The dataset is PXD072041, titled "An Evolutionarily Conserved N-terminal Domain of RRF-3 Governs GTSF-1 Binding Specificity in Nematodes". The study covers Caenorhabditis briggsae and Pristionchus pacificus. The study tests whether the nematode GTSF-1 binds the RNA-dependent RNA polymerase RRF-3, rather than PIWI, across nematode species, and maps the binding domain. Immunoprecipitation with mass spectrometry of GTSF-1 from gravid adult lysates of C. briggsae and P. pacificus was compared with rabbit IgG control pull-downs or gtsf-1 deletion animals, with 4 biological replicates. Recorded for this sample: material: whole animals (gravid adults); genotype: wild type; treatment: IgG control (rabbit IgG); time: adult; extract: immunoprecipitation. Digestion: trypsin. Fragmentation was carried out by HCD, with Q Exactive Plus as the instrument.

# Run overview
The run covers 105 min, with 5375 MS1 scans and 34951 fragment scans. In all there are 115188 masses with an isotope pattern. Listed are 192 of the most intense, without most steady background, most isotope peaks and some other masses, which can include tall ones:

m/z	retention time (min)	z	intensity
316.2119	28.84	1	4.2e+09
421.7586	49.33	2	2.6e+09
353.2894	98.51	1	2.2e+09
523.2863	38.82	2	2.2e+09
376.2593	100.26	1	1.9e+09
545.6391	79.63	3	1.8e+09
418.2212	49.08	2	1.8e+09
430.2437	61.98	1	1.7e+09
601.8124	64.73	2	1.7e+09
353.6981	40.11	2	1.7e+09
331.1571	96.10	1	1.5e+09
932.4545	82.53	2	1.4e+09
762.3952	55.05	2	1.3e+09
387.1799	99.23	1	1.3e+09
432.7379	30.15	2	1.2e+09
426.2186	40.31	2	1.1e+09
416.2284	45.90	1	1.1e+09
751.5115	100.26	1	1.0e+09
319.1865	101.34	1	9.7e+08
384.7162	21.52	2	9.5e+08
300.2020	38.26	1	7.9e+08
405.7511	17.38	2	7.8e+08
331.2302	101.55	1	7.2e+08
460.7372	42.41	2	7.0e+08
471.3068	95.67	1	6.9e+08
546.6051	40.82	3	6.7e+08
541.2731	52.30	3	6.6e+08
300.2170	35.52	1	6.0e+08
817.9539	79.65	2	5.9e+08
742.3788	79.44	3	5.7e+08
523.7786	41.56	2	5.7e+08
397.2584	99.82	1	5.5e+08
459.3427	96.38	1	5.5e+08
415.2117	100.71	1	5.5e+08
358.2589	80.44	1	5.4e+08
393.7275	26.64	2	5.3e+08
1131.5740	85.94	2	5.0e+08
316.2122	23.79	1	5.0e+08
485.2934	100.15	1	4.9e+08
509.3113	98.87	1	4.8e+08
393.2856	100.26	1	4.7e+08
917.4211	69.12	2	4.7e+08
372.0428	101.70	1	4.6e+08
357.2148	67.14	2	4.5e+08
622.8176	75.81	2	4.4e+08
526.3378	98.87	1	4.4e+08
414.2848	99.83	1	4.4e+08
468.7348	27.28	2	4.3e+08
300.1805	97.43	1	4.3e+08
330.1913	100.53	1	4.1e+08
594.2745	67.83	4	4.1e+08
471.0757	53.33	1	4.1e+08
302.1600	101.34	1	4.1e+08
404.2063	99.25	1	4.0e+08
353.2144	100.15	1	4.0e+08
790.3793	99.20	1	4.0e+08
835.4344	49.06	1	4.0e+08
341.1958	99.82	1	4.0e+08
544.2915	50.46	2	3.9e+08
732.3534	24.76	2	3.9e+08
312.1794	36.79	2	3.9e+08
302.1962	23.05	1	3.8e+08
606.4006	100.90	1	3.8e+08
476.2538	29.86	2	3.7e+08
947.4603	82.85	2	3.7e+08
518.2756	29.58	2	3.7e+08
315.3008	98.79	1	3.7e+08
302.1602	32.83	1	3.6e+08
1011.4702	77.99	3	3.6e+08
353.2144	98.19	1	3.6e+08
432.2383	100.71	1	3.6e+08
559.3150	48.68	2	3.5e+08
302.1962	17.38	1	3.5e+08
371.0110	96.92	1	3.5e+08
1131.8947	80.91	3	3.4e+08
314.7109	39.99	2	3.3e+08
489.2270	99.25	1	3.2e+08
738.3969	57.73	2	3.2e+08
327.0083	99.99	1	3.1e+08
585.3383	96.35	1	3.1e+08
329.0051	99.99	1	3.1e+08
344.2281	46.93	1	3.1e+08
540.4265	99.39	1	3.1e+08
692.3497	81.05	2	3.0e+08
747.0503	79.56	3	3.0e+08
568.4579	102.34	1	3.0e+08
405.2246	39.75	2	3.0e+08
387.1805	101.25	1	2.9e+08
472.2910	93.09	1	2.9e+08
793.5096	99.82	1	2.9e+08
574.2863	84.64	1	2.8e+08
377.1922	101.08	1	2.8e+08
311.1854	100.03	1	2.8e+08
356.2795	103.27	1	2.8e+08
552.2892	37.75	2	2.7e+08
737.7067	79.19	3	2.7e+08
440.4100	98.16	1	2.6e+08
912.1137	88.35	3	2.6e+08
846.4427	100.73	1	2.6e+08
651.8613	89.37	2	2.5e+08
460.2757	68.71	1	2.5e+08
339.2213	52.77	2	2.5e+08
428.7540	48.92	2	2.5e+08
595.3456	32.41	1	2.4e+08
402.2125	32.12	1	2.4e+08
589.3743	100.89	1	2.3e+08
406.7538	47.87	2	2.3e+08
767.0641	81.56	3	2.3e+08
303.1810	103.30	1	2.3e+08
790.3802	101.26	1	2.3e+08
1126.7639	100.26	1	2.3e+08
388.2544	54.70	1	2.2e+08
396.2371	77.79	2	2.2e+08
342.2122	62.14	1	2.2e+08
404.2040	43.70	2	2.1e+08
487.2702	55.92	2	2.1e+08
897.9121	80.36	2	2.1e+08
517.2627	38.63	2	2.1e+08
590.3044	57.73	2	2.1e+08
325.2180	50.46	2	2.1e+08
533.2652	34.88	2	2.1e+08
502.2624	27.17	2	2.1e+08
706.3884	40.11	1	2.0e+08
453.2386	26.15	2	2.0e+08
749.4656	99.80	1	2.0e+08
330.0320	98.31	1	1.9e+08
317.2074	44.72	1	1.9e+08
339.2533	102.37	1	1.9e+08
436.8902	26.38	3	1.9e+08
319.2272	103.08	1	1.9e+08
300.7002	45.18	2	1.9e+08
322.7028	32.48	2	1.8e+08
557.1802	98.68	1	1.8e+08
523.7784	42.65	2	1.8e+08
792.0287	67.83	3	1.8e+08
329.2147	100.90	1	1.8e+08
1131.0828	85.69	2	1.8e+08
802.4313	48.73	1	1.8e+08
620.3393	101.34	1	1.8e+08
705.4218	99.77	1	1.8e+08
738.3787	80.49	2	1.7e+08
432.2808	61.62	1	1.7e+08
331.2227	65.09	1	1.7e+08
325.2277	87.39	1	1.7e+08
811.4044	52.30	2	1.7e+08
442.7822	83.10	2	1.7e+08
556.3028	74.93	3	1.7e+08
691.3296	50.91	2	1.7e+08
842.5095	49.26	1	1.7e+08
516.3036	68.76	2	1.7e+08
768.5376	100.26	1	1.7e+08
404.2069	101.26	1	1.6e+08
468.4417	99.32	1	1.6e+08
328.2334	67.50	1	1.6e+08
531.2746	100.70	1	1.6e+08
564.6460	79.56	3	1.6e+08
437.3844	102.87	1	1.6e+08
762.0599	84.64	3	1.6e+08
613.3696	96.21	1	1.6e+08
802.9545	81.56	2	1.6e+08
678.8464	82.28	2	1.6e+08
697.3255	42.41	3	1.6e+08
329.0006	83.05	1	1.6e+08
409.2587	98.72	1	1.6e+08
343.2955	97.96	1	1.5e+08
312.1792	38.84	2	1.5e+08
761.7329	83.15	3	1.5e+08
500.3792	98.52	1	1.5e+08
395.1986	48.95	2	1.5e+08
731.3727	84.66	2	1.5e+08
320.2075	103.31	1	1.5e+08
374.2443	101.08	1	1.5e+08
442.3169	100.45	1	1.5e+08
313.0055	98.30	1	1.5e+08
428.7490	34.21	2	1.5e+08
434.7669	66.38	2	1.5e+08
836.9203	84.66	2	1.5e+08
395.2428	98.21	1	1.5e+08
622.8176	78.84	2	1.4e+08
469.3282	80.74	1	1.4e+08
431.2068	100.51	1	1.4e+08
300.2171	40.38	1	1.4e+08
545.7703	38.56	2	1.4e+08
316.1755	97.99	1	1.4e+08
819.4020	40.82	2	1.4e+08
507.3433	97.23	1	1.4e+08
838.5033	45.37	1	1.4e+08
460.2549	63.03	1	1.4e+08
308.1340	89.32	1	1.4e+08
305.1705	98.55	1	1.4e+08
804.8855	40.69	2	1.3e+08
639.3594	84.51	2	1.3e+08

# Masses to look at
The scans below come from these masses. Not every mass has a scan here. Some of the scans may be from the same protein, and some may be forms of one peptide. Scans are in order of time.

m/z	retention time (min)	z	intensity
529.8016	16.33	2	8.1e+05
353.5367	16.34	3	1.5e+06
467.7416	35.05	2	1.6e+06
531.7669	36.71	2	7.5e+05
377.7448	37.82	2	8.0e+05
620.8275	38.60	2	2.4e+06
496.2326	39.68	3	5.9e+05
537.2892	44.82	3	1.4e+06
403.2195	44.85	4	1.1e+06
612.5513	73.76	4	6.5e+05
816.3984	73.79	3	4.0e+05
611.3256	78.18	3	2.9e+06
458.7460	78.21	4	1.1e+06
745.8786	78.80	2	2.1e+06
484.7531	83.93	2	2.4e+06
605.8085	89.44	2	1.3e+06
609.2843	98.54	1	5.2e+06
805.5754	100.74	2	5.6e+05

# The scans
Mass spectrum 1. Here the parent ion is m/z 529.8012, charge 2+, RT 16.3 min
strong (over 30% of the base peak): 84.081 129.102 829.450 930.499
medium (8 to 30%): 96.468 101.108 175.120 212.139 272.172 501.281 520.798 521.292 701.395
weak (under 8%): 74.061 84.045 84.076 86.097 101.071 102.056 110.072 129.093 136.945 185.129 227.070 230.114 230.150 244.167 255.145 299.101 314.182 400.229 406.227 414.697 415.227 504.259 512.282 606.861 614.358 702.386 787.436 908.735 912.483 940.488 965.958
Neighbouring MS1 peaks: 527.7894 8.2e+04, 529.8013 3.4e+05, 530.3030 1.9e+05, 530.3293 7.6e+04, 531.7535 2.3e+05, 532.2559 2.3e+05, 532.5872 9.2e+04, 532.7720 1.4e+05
Putative IDs: {"KTQSLTQPR": "99%"}
Source protein: Hsp-16.41 (WBGene00277138, A0A2A6CB04, Pristionchus pacificus)
Fragment ions:
175.120	y1
272.172	y2
400.229	y3
501.281	y4
614.358	y5
701.395	y6
829.450	y7
415.227	y7++
930.499	y8
230.150	b2
787.436	b7
255.145	y2-NH3
406.227	y7-H2O++
912.483	y8-H2O
212.139	b2-H2O
101.108	a1
520.798	prec-H2O++
521.292	prec-NH3++
230.114	internal TQ
74.061	immonium T
84.045	immonium Q-NH3
84.081	immonium K-NH3
86.097	immonium L/I
101.071	immonium Q

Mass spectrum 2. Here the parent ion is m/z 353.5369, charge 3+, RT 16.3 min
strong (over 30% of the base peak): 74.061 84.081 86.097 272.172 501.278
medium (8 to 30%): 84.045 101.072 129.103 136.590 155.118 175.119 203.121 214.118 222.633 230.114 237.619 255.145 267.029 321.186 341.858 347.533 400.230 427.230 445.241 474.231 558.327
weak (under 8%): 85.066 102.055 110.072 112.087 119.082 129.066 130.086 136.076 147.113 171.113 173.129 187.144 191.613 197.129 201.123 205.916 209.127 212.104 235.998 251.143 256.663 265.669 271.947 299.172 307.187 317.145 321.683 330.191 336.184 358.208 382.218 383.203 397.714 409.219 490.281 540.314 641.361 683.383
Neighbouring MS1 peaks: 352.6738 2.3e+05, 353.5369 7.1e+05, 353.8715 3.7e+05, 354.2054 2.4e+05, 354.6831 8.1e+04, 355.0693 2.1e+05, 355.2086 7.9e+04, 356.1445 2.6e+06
The same neutral mass as scan 1, at another charge and at about the same time. Shared peaks include that scan's y1, y2, y3 and y4.
Putative IDs: {"KTQSLTQPR": "99%"}
Source protein: Hsp-16.41 (WBGene00277138, A0A2A6CB04, Pristionchus pacificus)
Fragment ions:
175.119	y1
272.172	y2
136.590	y2++
400.230	y3
501.278	y4
251.143	y4++
358.208	b3
445.241	b4
558.327	b5
330.191	b6++
255.145	y2-NH3
382.218	y3-H2O
383.203	y3-NH3
299.172	y5-NH3++
683.383	y6-H2O
427.230	b4-H2O
214.118	b4-H2O++
540.314	b5-H2O
641.361	b6-H2O
321.186	b6-H2O++
347.533	prec-H2O+++
173.129	internal SL-CO
201.123	internal SL
212.104	internal TQ-H2O
230.114	internal TQ
317.145	internal TQS
74.061	immonium T
84.045	immonium Q-NH3
84.081	immonium K-NH3
86.097	immonium L/I
101.072	immonium Q
112.087	immonium R-NH3

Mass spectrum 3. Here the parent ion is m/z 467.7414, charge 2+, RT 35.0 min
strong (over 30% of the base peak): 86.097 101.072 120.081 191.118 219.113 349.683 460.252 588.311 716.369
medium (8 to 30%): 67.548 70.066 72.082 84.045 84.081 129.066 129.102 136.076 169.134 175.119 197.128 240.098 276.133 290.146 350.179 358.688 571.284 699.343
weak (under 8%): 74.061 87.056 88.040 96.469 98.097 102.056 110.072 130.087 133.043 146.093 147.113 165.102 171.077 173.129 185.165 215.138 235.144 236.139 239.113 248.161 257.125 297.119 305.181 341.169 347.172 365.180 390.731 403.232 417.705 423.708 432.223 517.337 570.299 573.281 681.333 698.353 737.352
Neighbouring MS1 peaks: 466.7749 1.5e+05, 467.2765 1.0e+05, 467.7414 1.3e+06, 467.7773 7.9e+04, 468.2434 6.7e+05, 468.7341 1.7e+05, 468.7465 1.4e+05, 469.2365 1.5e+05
Putative IDs: {"AFQQGLDR": "99%"}
Source protein: ATP_Ca_trans_C domain-containing protein (WBGene00283345, A0A2A6CBN2, Pristionchus pacificus)
Fragment ions:
175.119	y1
290.146	y2
403.232	y3
460.252	y4
588.311	y5
716.369	y6
358.688	y6++
432.223	y7++
219.113	b2
347.172	b3
570.299	y5-H2O
571.284	y5-NH3
698.353	y6-H2O
699.343	y6-NH3
349.683	y6-H2O++
423.708	y7-NH3++
191.118	a2
257.125	internal QQ
276.133	internal FQ
84.045	immonium Q-NH3
86.097	immonium L/I
88.040	immonium D
101.072	immonium Q
120.081	immonium F

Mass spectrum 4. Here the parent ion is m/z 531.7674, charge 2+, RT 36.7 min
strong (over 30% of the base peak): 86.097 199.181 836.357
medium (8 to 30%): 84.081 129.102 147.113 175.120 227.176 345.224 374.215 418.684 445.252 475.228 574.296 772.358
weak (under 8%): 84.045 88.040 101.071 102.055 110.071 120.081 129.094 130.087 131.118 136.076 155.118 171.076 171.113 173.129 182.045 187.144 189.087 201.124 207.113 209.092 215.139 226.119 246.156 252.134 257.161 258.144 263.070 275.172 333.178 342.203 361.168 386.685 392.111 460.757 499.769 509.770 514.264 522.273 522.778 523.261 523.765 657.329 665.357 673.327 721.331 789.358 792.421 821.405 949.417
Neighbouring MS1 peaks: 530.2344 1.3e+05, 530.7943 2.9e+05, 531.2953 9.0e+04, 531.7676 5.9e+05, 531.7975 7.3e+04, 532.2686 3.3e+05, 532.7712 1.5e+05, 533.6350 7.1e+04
Putative IDs: {"LLDM(+15.99)EAGAAR": "99%"}
Source protein: GDT1 family protein (WBGene00114610, A0A2A6B9Z3, Pristionchus pacificus)
Fragment ions:
175.120	y1
246.156	y2
374.215	y4
445.252	y5
574.296	y6
721.331	y7
361.168	y7++
836.357	y8
418.684	y8++
475.228	y9++
227.176	b2
342.203	b3
657.329	y7-CH4SO
772.358	y8-CH4SO
386.685	y8-CH4SO++
199.181	a2
499.769	prec-CH4SO++
263.070	internal DM(+15.99)
392.111	internal DM(+15.99)E
84.045	immonium E-H2O
86.097	immonium L/I
88.040	immonium D
102.055	immonium E

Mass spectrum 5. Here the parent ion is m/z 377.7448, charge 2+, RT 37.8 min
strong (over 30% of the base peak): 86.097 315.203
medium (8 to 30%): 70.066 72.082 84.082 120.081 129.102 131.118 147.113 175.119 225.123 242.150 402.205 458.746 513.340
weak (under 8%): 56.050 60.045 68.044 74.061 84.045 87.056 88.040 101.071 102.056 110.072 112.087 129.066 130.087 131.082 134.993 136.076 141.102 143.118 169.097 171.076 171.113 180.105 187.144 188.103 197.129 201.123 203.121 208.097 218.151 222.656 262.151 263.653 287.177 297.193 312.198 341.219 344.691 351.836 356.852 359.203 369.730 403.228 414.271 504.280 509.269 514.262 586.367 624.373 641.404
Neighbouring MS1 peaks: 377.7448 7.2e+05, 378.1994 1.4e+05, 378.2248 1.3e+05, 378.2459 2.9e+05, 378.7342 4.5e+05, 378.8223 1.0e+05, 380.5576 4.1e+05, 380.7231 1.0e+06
Putative IDs: {"VAAVPAVK": "50%"}
Source protein: glutamate--tRNA ligase (ears-1, A8XZV8, Caenorhabditis briggsae), if the peptide is right
Fragment ions:
147.113	y1
414.271	y4
513.340	y5
171.113	b2
242.150	b3
341.219	b4
129.102	y1-H2O
130.087	y1-NH3
143.118	a2
70.066	immonium P
72.082	immonium V
84.082	immonium K-NH3

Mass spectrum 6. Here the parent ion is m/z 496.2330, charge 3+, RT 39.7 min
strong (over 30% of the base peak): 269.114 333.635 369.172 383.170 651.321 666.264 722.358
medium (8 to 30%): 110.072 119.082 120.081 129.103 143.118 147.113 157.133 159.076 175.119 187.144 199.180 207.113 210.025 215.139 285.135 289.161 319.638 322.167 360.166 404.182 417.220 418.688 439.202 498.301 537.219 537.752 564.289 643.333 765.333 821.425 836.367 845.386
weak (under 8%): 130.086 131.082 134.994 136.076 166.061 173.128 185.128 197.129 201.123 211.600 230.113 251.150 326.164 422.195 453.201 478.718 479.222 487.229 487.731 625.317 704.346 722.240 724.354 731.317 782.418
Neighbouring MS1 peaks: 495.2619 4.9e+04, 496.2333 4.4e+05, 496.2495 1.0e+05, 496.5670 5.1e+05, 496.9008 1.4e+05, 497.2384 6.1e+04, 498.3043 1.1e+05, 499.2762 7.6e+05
Putative IDs: {"HFHDEVASFQNR": "99%"}
Source protein: Hsp90 chaperone protein kinase-targeting subunit (WBGene00100826, A0A2A6D3N9, Pristionchus pacificus)
Fragment ions:
175.119	y1
289.161	y2
417.220	y3
564.289	y4
651.321	y5
326.164	y5++
722.358	y6
821.425	y7
285.135	b2
422.195	b3
211.600	b3++
537.219	b4
269.114	b4++
666.264	b5
333.635	b5++
765.333	b6
383.170	b6++
836.367	b7
418.688	b7++
704.346	y6-H2O
404.182	b3-H2O
453.201	b8-H2O++
131.082	internal AS-CO
159.076	internal AS
110.072	immonium H
120.081	immonium F

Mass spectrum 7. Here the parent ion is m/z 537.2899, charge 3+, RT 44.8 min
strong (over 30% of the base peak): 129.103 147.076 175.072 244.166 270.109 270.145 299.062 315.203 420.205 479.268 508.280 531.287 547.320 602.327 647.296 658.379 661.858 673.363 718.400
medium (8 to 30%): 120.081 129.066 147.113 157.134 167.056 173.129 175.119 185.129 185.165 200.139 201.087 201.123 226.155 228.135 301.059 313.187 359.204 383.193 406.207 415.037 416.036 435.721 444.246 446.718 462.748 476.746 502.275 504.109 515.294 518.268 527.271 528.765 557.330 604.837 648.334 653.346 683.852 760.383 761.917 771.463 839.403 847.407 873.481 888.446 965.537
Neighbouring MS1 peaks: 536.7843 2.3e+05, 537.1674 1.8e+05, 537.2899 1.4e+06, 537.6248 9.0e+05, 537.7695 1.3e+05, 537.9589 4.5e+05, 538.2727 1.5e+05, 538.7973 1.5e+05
Putative IDs: {"SSLNDKGHLTIEAPK": "99%"}
Source protein: Hsp-16.41 (WBGene00277138, A0A2A6CB04, Pristionchus pacificus)
Fragment ions:
147.113	y1
244.166	y2
315.203	y3
444.246	y4
557.330	y5
658.379	y6
771.463	y7
965.537	y9
547.320	y10++
604.837	y11++
661.858	y12++
718.400	y13++
479.268	y13+++
761.917	y14++
508.280	y14+++
175.072	b2
839.403	b8
420.205	b8++
476.746	b9++
527.271	b10++
648.334	b12++
683.852	b13++
129.103	y1-H2O
226.155	y2-H2O
653.346	y12-NH3++
270.145	b3-H2O
518.268	b10-H2O++
147.076	a2
531.287	prec-H2O+++
173.129	internal SL-CO
200.139	internal LN-CO
201.087	internal EA
201.123	internal SL
228.135	internal LN

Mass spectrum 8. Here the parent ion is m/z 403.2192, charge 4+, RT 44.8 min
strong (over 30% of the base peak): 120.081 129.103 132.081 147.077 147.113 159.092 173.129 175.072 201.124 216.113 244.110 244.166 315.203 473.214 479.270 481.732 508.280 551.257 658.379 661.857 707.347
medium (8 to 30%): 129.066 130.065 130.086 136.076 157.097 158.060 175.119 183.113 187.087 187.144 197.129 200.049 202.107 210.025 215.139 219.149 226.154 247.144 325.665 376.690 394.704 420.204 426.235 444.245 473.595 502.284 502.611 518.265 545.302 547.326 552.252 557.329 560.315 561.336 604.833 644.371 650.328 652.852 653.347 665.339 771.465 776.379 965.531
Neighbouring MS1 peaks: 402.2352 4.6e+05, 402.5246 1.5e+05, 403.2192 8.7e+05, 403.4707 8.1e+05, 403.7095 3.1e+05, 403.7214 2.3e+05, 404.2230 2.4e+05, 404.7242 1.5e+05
The same neutral mass as scan 7, in a different charge state and at about the same time. The peaks in common include that scan's y5, y6, y7, y10++, y11++, y12++, y13+++ and y14+++.
Putative IDs: {"SSLNDKGHLTIEAPK": "99%"}
Source protein: Hsp-16.41 (WBGene00277138, A0A2A6CB04, Pristionchus pacificus)
Fragment ions:
147.113	y1
244.166	y2
315.203	y3
444.245	y4
557.329	y5
658.379	y6
771.465	y7
547.326	y10++
604.833	y11++
661.857	y12++
479.270	y13+++
508.280	y14+++
175.072	b2
420.204	b8++
129.103	y1-H2O
130.086	y1-NH3
226.154	y2-H2O
426.235	y4-H2O
652.852	y12-H2O++
653.347	y12-NH3++
518.265	b10-H2O++
147.077	a2

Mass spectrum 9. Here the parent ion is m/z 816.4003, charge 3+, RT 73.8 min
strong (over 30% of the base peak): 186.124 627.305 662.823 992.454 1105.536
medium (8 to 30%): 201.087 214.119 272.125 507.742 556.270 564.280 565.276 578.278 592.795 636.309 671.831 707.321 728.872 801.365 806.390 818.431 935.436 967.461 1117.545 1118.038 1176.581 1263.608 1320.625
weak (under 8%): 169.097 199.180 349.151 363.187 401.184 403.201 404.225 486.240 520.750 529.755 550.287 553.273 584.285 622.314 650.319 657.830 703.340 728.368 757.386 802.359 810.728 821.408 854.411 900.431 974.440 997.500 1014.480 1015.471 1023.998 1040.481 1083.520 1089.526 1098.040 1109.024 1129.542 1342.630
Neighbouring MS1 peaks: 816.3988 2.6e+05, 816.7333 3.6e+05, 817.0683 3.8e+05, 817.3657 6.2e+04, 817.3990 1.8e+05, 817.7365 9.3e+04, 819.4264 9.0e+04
Putative IDs: {"NVPHDHSLNLGSALGEVENTSEK": "99%"}
Source protein: Hsp-16.41 (WBGene00277138, A0A2A6CB04, Pristionchus pacificus)
Fragment ions:
363.187	y3
578.278	y5
707.321	y6
806.390	y7
935.436	y8
992.454	y9
1105.536	y10
553.273	y10++
1176.581	y11
1263.608	y12
1320.625	y13
1117.545	y21++
214.119	b2
900.431	b8
1014.480	b9
507.742	b9++
564.280	b10++
592.795	b11++
636.309	b12++
671.831	b13++
728.368	b14++
821.408	b16++
974.440	y9-H2O
1109.024	y21-NH3++
584.285	b11-NH3++
627.305	b12-H2O++
662.823	b13-H2O++
186.124	a2
810.728	prec-NH3+++
728.872	b14++ isotope
1118.038	y21++ isotope

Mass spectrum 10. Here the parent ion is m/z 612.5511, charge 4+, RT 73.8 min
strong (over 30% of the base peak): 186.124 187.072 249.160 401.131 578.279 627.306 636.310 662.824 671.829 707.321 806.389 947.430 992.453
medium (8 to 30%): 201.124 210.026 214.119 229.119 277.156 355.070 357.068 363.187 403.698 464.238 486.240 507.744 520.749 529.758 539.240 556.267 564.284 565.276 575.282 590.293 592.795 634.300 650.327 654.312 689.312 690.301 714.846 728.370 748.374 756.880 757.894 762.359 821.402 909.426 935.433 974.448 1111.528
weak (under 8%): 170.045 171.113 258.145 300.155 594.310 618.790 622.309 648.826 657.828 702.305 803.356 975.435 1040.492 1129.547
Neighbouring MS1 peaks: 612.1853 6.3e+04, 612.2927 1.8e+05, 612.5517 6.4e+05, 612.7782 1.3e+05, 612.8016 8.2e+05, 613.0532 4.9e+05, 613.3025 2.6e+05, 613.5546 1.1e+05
The same neutral mass as scan 9, in a different charge state and at about the same time. Shared peaks include that scan's b14++, b16++, y3, y5, y6, y7, y8 and y9.
Putative IDs: {"NVPHDHSLNLGSALGEVENTSEK": "99%"}
Source protein: Hsp-16.41 (WBGene00277138, A0A2A6CB04, Pristionchus pacificus)
Fragment ions:
363.187	y3
464.238	y4
578.279	y5
707.321	y6
806.389	y7
403.698	y7++
935.433	y8
992.453	y9
214.119	b2
507.744	b9++
564.284	b10++
592.795	b11++
636.310	b12++
671.829	b13++
728.370	b14++
756.880	b15++
821.402	b16++
258.145	y2-H2O
689.312	y6-H2O
690.301	y6-NH3
974.448	y9-H2O
975.435	y9-NH3
627.306	b12-H2O++
662.824	b13-H2O++
748.374	b15-NH3++
186.124	a2
171.113	internal LG
187.072	internal GE
201.124	internal SL
229.119	internal EV
300.155	internal LGE

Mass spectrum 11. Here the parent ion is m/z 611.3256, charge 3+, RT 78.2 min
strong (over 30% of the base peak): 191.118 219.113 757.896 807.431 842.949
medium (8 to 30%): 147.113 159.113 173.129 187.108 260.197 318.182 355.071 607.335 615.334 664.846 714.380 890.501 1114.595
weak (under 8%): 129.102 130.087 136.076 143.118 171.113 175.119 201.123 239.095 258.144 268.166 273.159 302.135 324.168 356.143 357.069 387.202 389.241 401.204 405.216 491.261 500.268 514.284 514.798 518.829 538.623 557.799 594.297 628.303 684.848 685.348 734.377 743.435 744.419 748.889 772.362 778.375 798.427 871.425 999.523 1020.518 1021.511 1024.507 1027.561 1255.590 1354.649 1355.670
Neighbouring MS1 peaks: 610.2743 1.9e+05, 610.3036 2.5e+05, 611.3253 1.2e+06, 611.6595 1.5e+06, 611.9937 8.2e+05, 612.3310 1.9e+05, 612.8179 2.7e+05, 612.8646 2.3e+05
Putative IDs: {"FAVSVDVSHFKPEEIK": "99%"}
Source protein: Hsp-16.41 (WBGene00277138, A0A2A6CB04, Pristionchus pacificus)
Fragment ions:
147.113	y1
260.197	y2
389.241	y3
615.334	y5
743.435	y6
890.501	y7
1027.561	y8
514.284	y8++
1114.595	y9
557.799	y9++
607.335	y10++
664.846	y11++
714.380	y12++
757.896	y13++
807.431	y14++
538.623	y14+++
842.949	y15++
219.113	b2
318.182	b3
405.216	b4
129.102	y1-H2O
130.087	y1-NH3
500.268	y4-H2O
748.889	y13-H2O++
798.427	y14-H2O++
387.202	b4-H2O
778.375	b14-NH3++
191.118	a2
143.118	internal AV-CO
159.113	internal VS-CO
171.113	internal AV
187.108	internal VS
258.144	internal AVS
302.135	internal SVD
324.168	internal VSH
356.143	internal PEE
401.204	internal VSVD

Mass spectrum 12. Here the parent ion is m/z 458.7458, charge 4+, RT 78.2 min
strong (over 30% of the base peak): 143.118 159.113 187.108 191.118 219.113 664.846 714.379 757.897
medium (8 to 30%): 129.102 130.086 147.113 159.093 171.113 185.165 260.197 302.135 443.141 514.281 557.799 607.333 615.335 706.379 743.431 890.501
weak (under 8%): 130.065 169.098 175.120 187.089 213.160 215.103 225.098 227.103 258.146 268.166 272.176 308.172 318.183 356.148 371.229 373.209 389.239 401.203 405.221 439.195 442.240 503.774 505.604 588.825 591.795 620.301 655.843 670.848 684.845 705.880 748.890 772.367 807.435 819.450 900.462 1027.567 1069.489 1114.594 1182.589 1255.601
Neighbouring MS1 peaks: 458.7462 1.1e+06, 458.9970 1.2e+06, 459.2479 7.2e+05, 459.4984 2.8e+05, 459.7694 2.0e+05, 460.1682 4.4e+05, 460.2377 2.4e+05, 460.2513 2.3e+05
The same neutral mass as scan 11, at another charge and at about the same time. Recurring here: scan 11's y8++, y9, y9++, y10++, y11++, y12++, y13++ and y14++.
Putative IDs: {"FAVSVDVSHFKPEEIK": "99%"}
Source protein: Hsp-16.41 (WBGene00277138, A0A2A6CB04, Pristionchus pacificus)
Fragment ions:
147.113	y1
260.197	y2
389.239	y3
615.335	y5
308.172	y5++
743.431	y6
890.501	y7
1027.567	y8
514.281	y8++
1114.594	y9
557.799	y9++
607.333	y10++
664.846	y11++
714.379	y12++
757.897	y13++
505.604	y13+++
807.435	y14++
219.113	b2
318.183	b3
129.102	y1-H2O
130.086	y1-NH3
371.229	y3-H2O
655.843	y11-H2O++
748.890	y13-H2O++
191.118	a2
143.118	internal AV-CO
159.113	internal VS-CO
169.098	internal VS-H2O
171.113	internal AV
187.108	internal VS
215.103	internal VD
225.098	internal SH
227.103	internal PE
258.146	internal AVS
302.135	internal SVD
356.148	internal PEE
401.203	internal VSVD
439.195	internal DVSH

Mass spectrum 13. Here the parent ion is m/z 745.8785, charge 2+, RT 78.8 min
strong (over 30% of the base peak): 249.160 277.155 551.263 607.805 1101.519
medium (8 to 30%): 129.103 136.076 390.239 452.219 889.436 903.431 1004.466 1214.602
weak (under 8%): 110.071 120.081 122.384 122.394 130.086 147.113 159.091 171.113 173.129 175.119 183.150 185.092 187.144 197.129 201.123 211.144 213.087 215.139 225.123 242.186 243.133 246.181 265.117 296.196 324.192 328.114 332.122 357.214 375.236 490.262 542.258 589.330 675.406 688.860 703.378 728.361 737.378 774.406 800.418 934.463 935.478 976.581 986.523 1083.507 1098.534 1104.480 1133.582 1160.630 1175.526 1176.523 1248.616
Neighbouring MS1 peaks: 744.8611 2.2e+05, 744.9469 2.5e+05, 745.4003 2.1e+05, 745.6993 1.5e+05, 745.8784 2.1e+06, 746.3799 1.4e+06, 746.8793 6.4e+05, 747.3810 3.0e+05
Putative IDs: {"YILPDDANVDSLR": "99%"}
Source protein: Hsp-16.41 (WBGene00277138, A0A2A6CB04, Pristionchus pacificus)
Fragment ions:
175.119	y1
375.236	y3
490.262	y4
589.330	y5
703.378	y6
774.406	y7
889.436	y8
1004.466	y9
1101.519	y10
551.263	y10++
1214.602	y11
607.805	y11++
277.155	b2
390.239	b3
1083.507	y10-H2O
542.258	y10-H2O++
249.160	a2
173.129	internal SL-CO
183.150	internal LP-CO
185.092	internal PD-CO
201.123	internal SL
211.144	internal LP
213.087	internal PD
328.114	internal PDD
136.076	immonium Y

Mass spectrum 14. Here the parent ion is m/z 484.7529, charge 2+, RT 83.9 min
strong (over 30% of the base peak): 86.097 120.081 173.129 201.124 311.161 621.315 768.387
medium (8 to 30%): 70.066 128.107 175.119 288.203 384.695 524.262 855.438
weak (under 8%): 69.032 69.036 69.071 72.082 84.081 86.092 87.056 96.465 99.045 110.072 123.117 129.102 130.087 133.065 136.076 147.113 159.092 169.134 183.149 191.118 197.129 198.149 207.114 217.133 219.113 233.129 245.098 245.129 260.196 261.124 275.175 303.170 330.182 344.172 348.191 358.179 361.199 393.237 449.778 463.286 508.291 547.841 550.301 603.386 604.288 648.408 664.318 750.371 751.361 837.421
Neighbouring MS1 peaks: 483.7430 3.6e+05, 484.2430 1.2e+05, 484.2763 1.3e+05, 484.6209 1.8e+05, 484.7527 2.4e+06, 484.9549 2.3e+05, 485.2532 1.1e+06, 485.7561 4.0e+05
Putative IDs: {"SLFPYWR": "98%"}
Source protein: Hsp-16.41 (WBGene00277138, A0A2A6CB04, Pristionchus pacificus)
Fragment ions:
175.119	y1
361.199	y2
524.262	y3
621.315	y4
311.161	y4++
768.387	y5
384.695	y5++
201.124	b2
348.191	b3
344.172	y2-NH3
604.288	y4-NH3
751.361	y5-NH3
330.182	b3-H2O
173.129	a2
217.133	internal FP-CO
233.129	internal PY-CO
245.129	internal FP
261.124	internal PY
70.066	immonium P
86.097	immonium L/I
120.081	immonium F
136.076	immonium Y
159.092	immonium W

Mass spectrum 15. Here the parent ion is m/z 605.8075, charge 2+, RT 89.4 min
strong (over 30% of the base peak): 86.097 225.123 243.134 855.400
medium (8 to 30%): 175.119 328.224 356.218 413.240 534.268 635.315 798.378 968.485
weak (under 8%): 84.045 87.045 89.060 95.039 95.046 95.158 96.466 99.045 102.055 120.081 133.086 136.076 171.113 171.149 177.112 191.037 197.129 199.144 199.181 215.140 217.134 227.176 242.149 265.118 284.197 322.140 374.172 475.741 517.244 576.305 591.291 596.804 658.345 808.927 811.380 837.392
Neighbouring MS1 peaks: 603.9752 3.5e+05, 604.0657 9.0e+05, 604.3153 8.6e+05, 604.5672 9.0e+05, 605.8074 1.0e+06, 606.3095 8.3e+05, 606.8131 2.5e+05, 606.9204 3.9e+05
Putative IDs: {"(+42.01)-SLIGYTPFDR": "99%"}
Source protein: Hsp-16.41 (WBGene00277138, A0A2A6CB04, Pristionchus pacificus)
Fragment ions:
175.119	y1
534.268	y4
635.315	y5
798.378	y6
855.400	y7
968.485	y8
243.134	b2
356.218	b3
413.240	b4
576.305	b5
517.244	y4-NH3
837.392	y7-H2O
475.741	y8-H2O++
225.123	b2-H2O
102.055	a1
215.140	a2
328.224	a3
596.804	prec-H2O++
171.113	internal IG
199.181	internal LI-CO
227.176	internal LI
265.118	internal YT
284.197	internal LIG
322.140	internal GYT
86.097	immonium L/I
120.081	immonium F
136.076	immonium Y

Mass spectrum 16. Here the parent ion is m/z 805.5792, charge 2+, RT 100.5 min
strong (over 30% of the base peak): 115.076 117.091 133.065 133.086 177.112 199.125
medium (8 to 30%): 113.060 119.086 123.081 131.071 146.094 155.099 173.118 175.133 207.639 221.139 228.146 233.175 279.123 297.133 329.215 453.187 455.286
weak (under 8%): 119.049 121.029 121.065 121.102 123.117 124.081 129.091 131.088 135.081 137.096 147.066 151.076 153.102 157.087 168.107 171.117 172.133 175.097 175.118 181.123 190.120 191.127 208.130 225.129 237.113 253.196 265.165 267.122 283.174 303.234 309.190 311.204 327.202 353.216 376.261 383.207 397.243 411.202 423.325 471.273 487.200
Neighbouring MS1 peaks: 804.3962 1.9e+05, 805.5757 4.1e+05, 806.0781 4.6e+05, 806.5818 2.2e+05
Putative IDs: not identified

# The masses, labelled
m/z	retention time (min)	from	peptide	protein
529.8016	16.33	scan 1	KTQSLTQPR	Hsp-16.41 (A0A2A6CB04)
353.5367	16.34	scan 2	KTQSLTQPR	Hsp-16.41 (A0A2A6CB04)
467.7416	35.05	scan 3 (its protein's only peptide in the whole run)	AFQQGLDR	ATP_Ca_trans_C domain-containing protein (A0A2A6CBN2) (rests on one peptide)
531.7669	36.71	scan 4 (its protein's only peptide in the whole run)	LLDM(+15.99)EAGAAR	GDT1 family protein (A0A2A6B9Z3) (rests on one peptide)
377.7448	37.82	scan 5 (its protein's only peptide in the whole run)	VAAVPAVK (uncertain)	ears-1, if the peptide is right (rests on one peptide)
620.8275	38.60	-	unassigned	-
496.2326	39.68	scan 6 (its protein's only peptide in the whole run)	HFHDEVASFQNR	Hsp90 chaperone protein kinase-targeting subunit (A0A2A6D3N9) (rests on one peptide)
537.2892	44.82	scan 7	SSLNDKGHLTIEAPK	Hsp-16.41 (A0A2A6CB04)
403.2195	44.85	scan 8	SSLNDKGHLTIEAPK	Hsp-16.41 (A0A2A6CB04)
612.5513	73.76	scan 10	NVPHDHSLNLGSALGEVENTSEK	Hsp-16.41 (A0A2A6CB04)
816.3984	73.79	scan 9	NVPHDHSLNLGSALGEVENTSEK	Hsp-16.41 (A0A2A6CB04)
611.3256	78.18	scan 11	FAVSVDVSHFKPEEIK	Hsp-16.41 (A0A2A6CB04)
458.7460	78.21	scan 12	FAVSVDVSHFKPEEIK	Hsp-16.41 (A0A2A6CB04)
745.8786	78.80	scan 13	YILPDDANVDSLR	Hsp-16.41 (A0A2A6CB04)
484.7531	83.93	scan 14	SLFPYWR	Hsp-16.41 (A0A2A6CB04)
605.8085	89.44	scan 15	(+42.01)-SLIGYTPFDR	Hsp-16.41 (A0A2A6CB04)
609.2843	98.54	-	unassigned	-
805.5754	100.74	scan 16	unassigned	-

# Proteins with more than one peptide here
- Scans 1, 2, 7, 8, 9, 10, 11, 12, 13, 14 and 15: 7 peptides of Hsp-16.41 (WBGene00277138, A0A2A6CB04, Pristionchus pacificus). These scans cover residues 2-11, 30-75 and 107-143 of its 150 residues.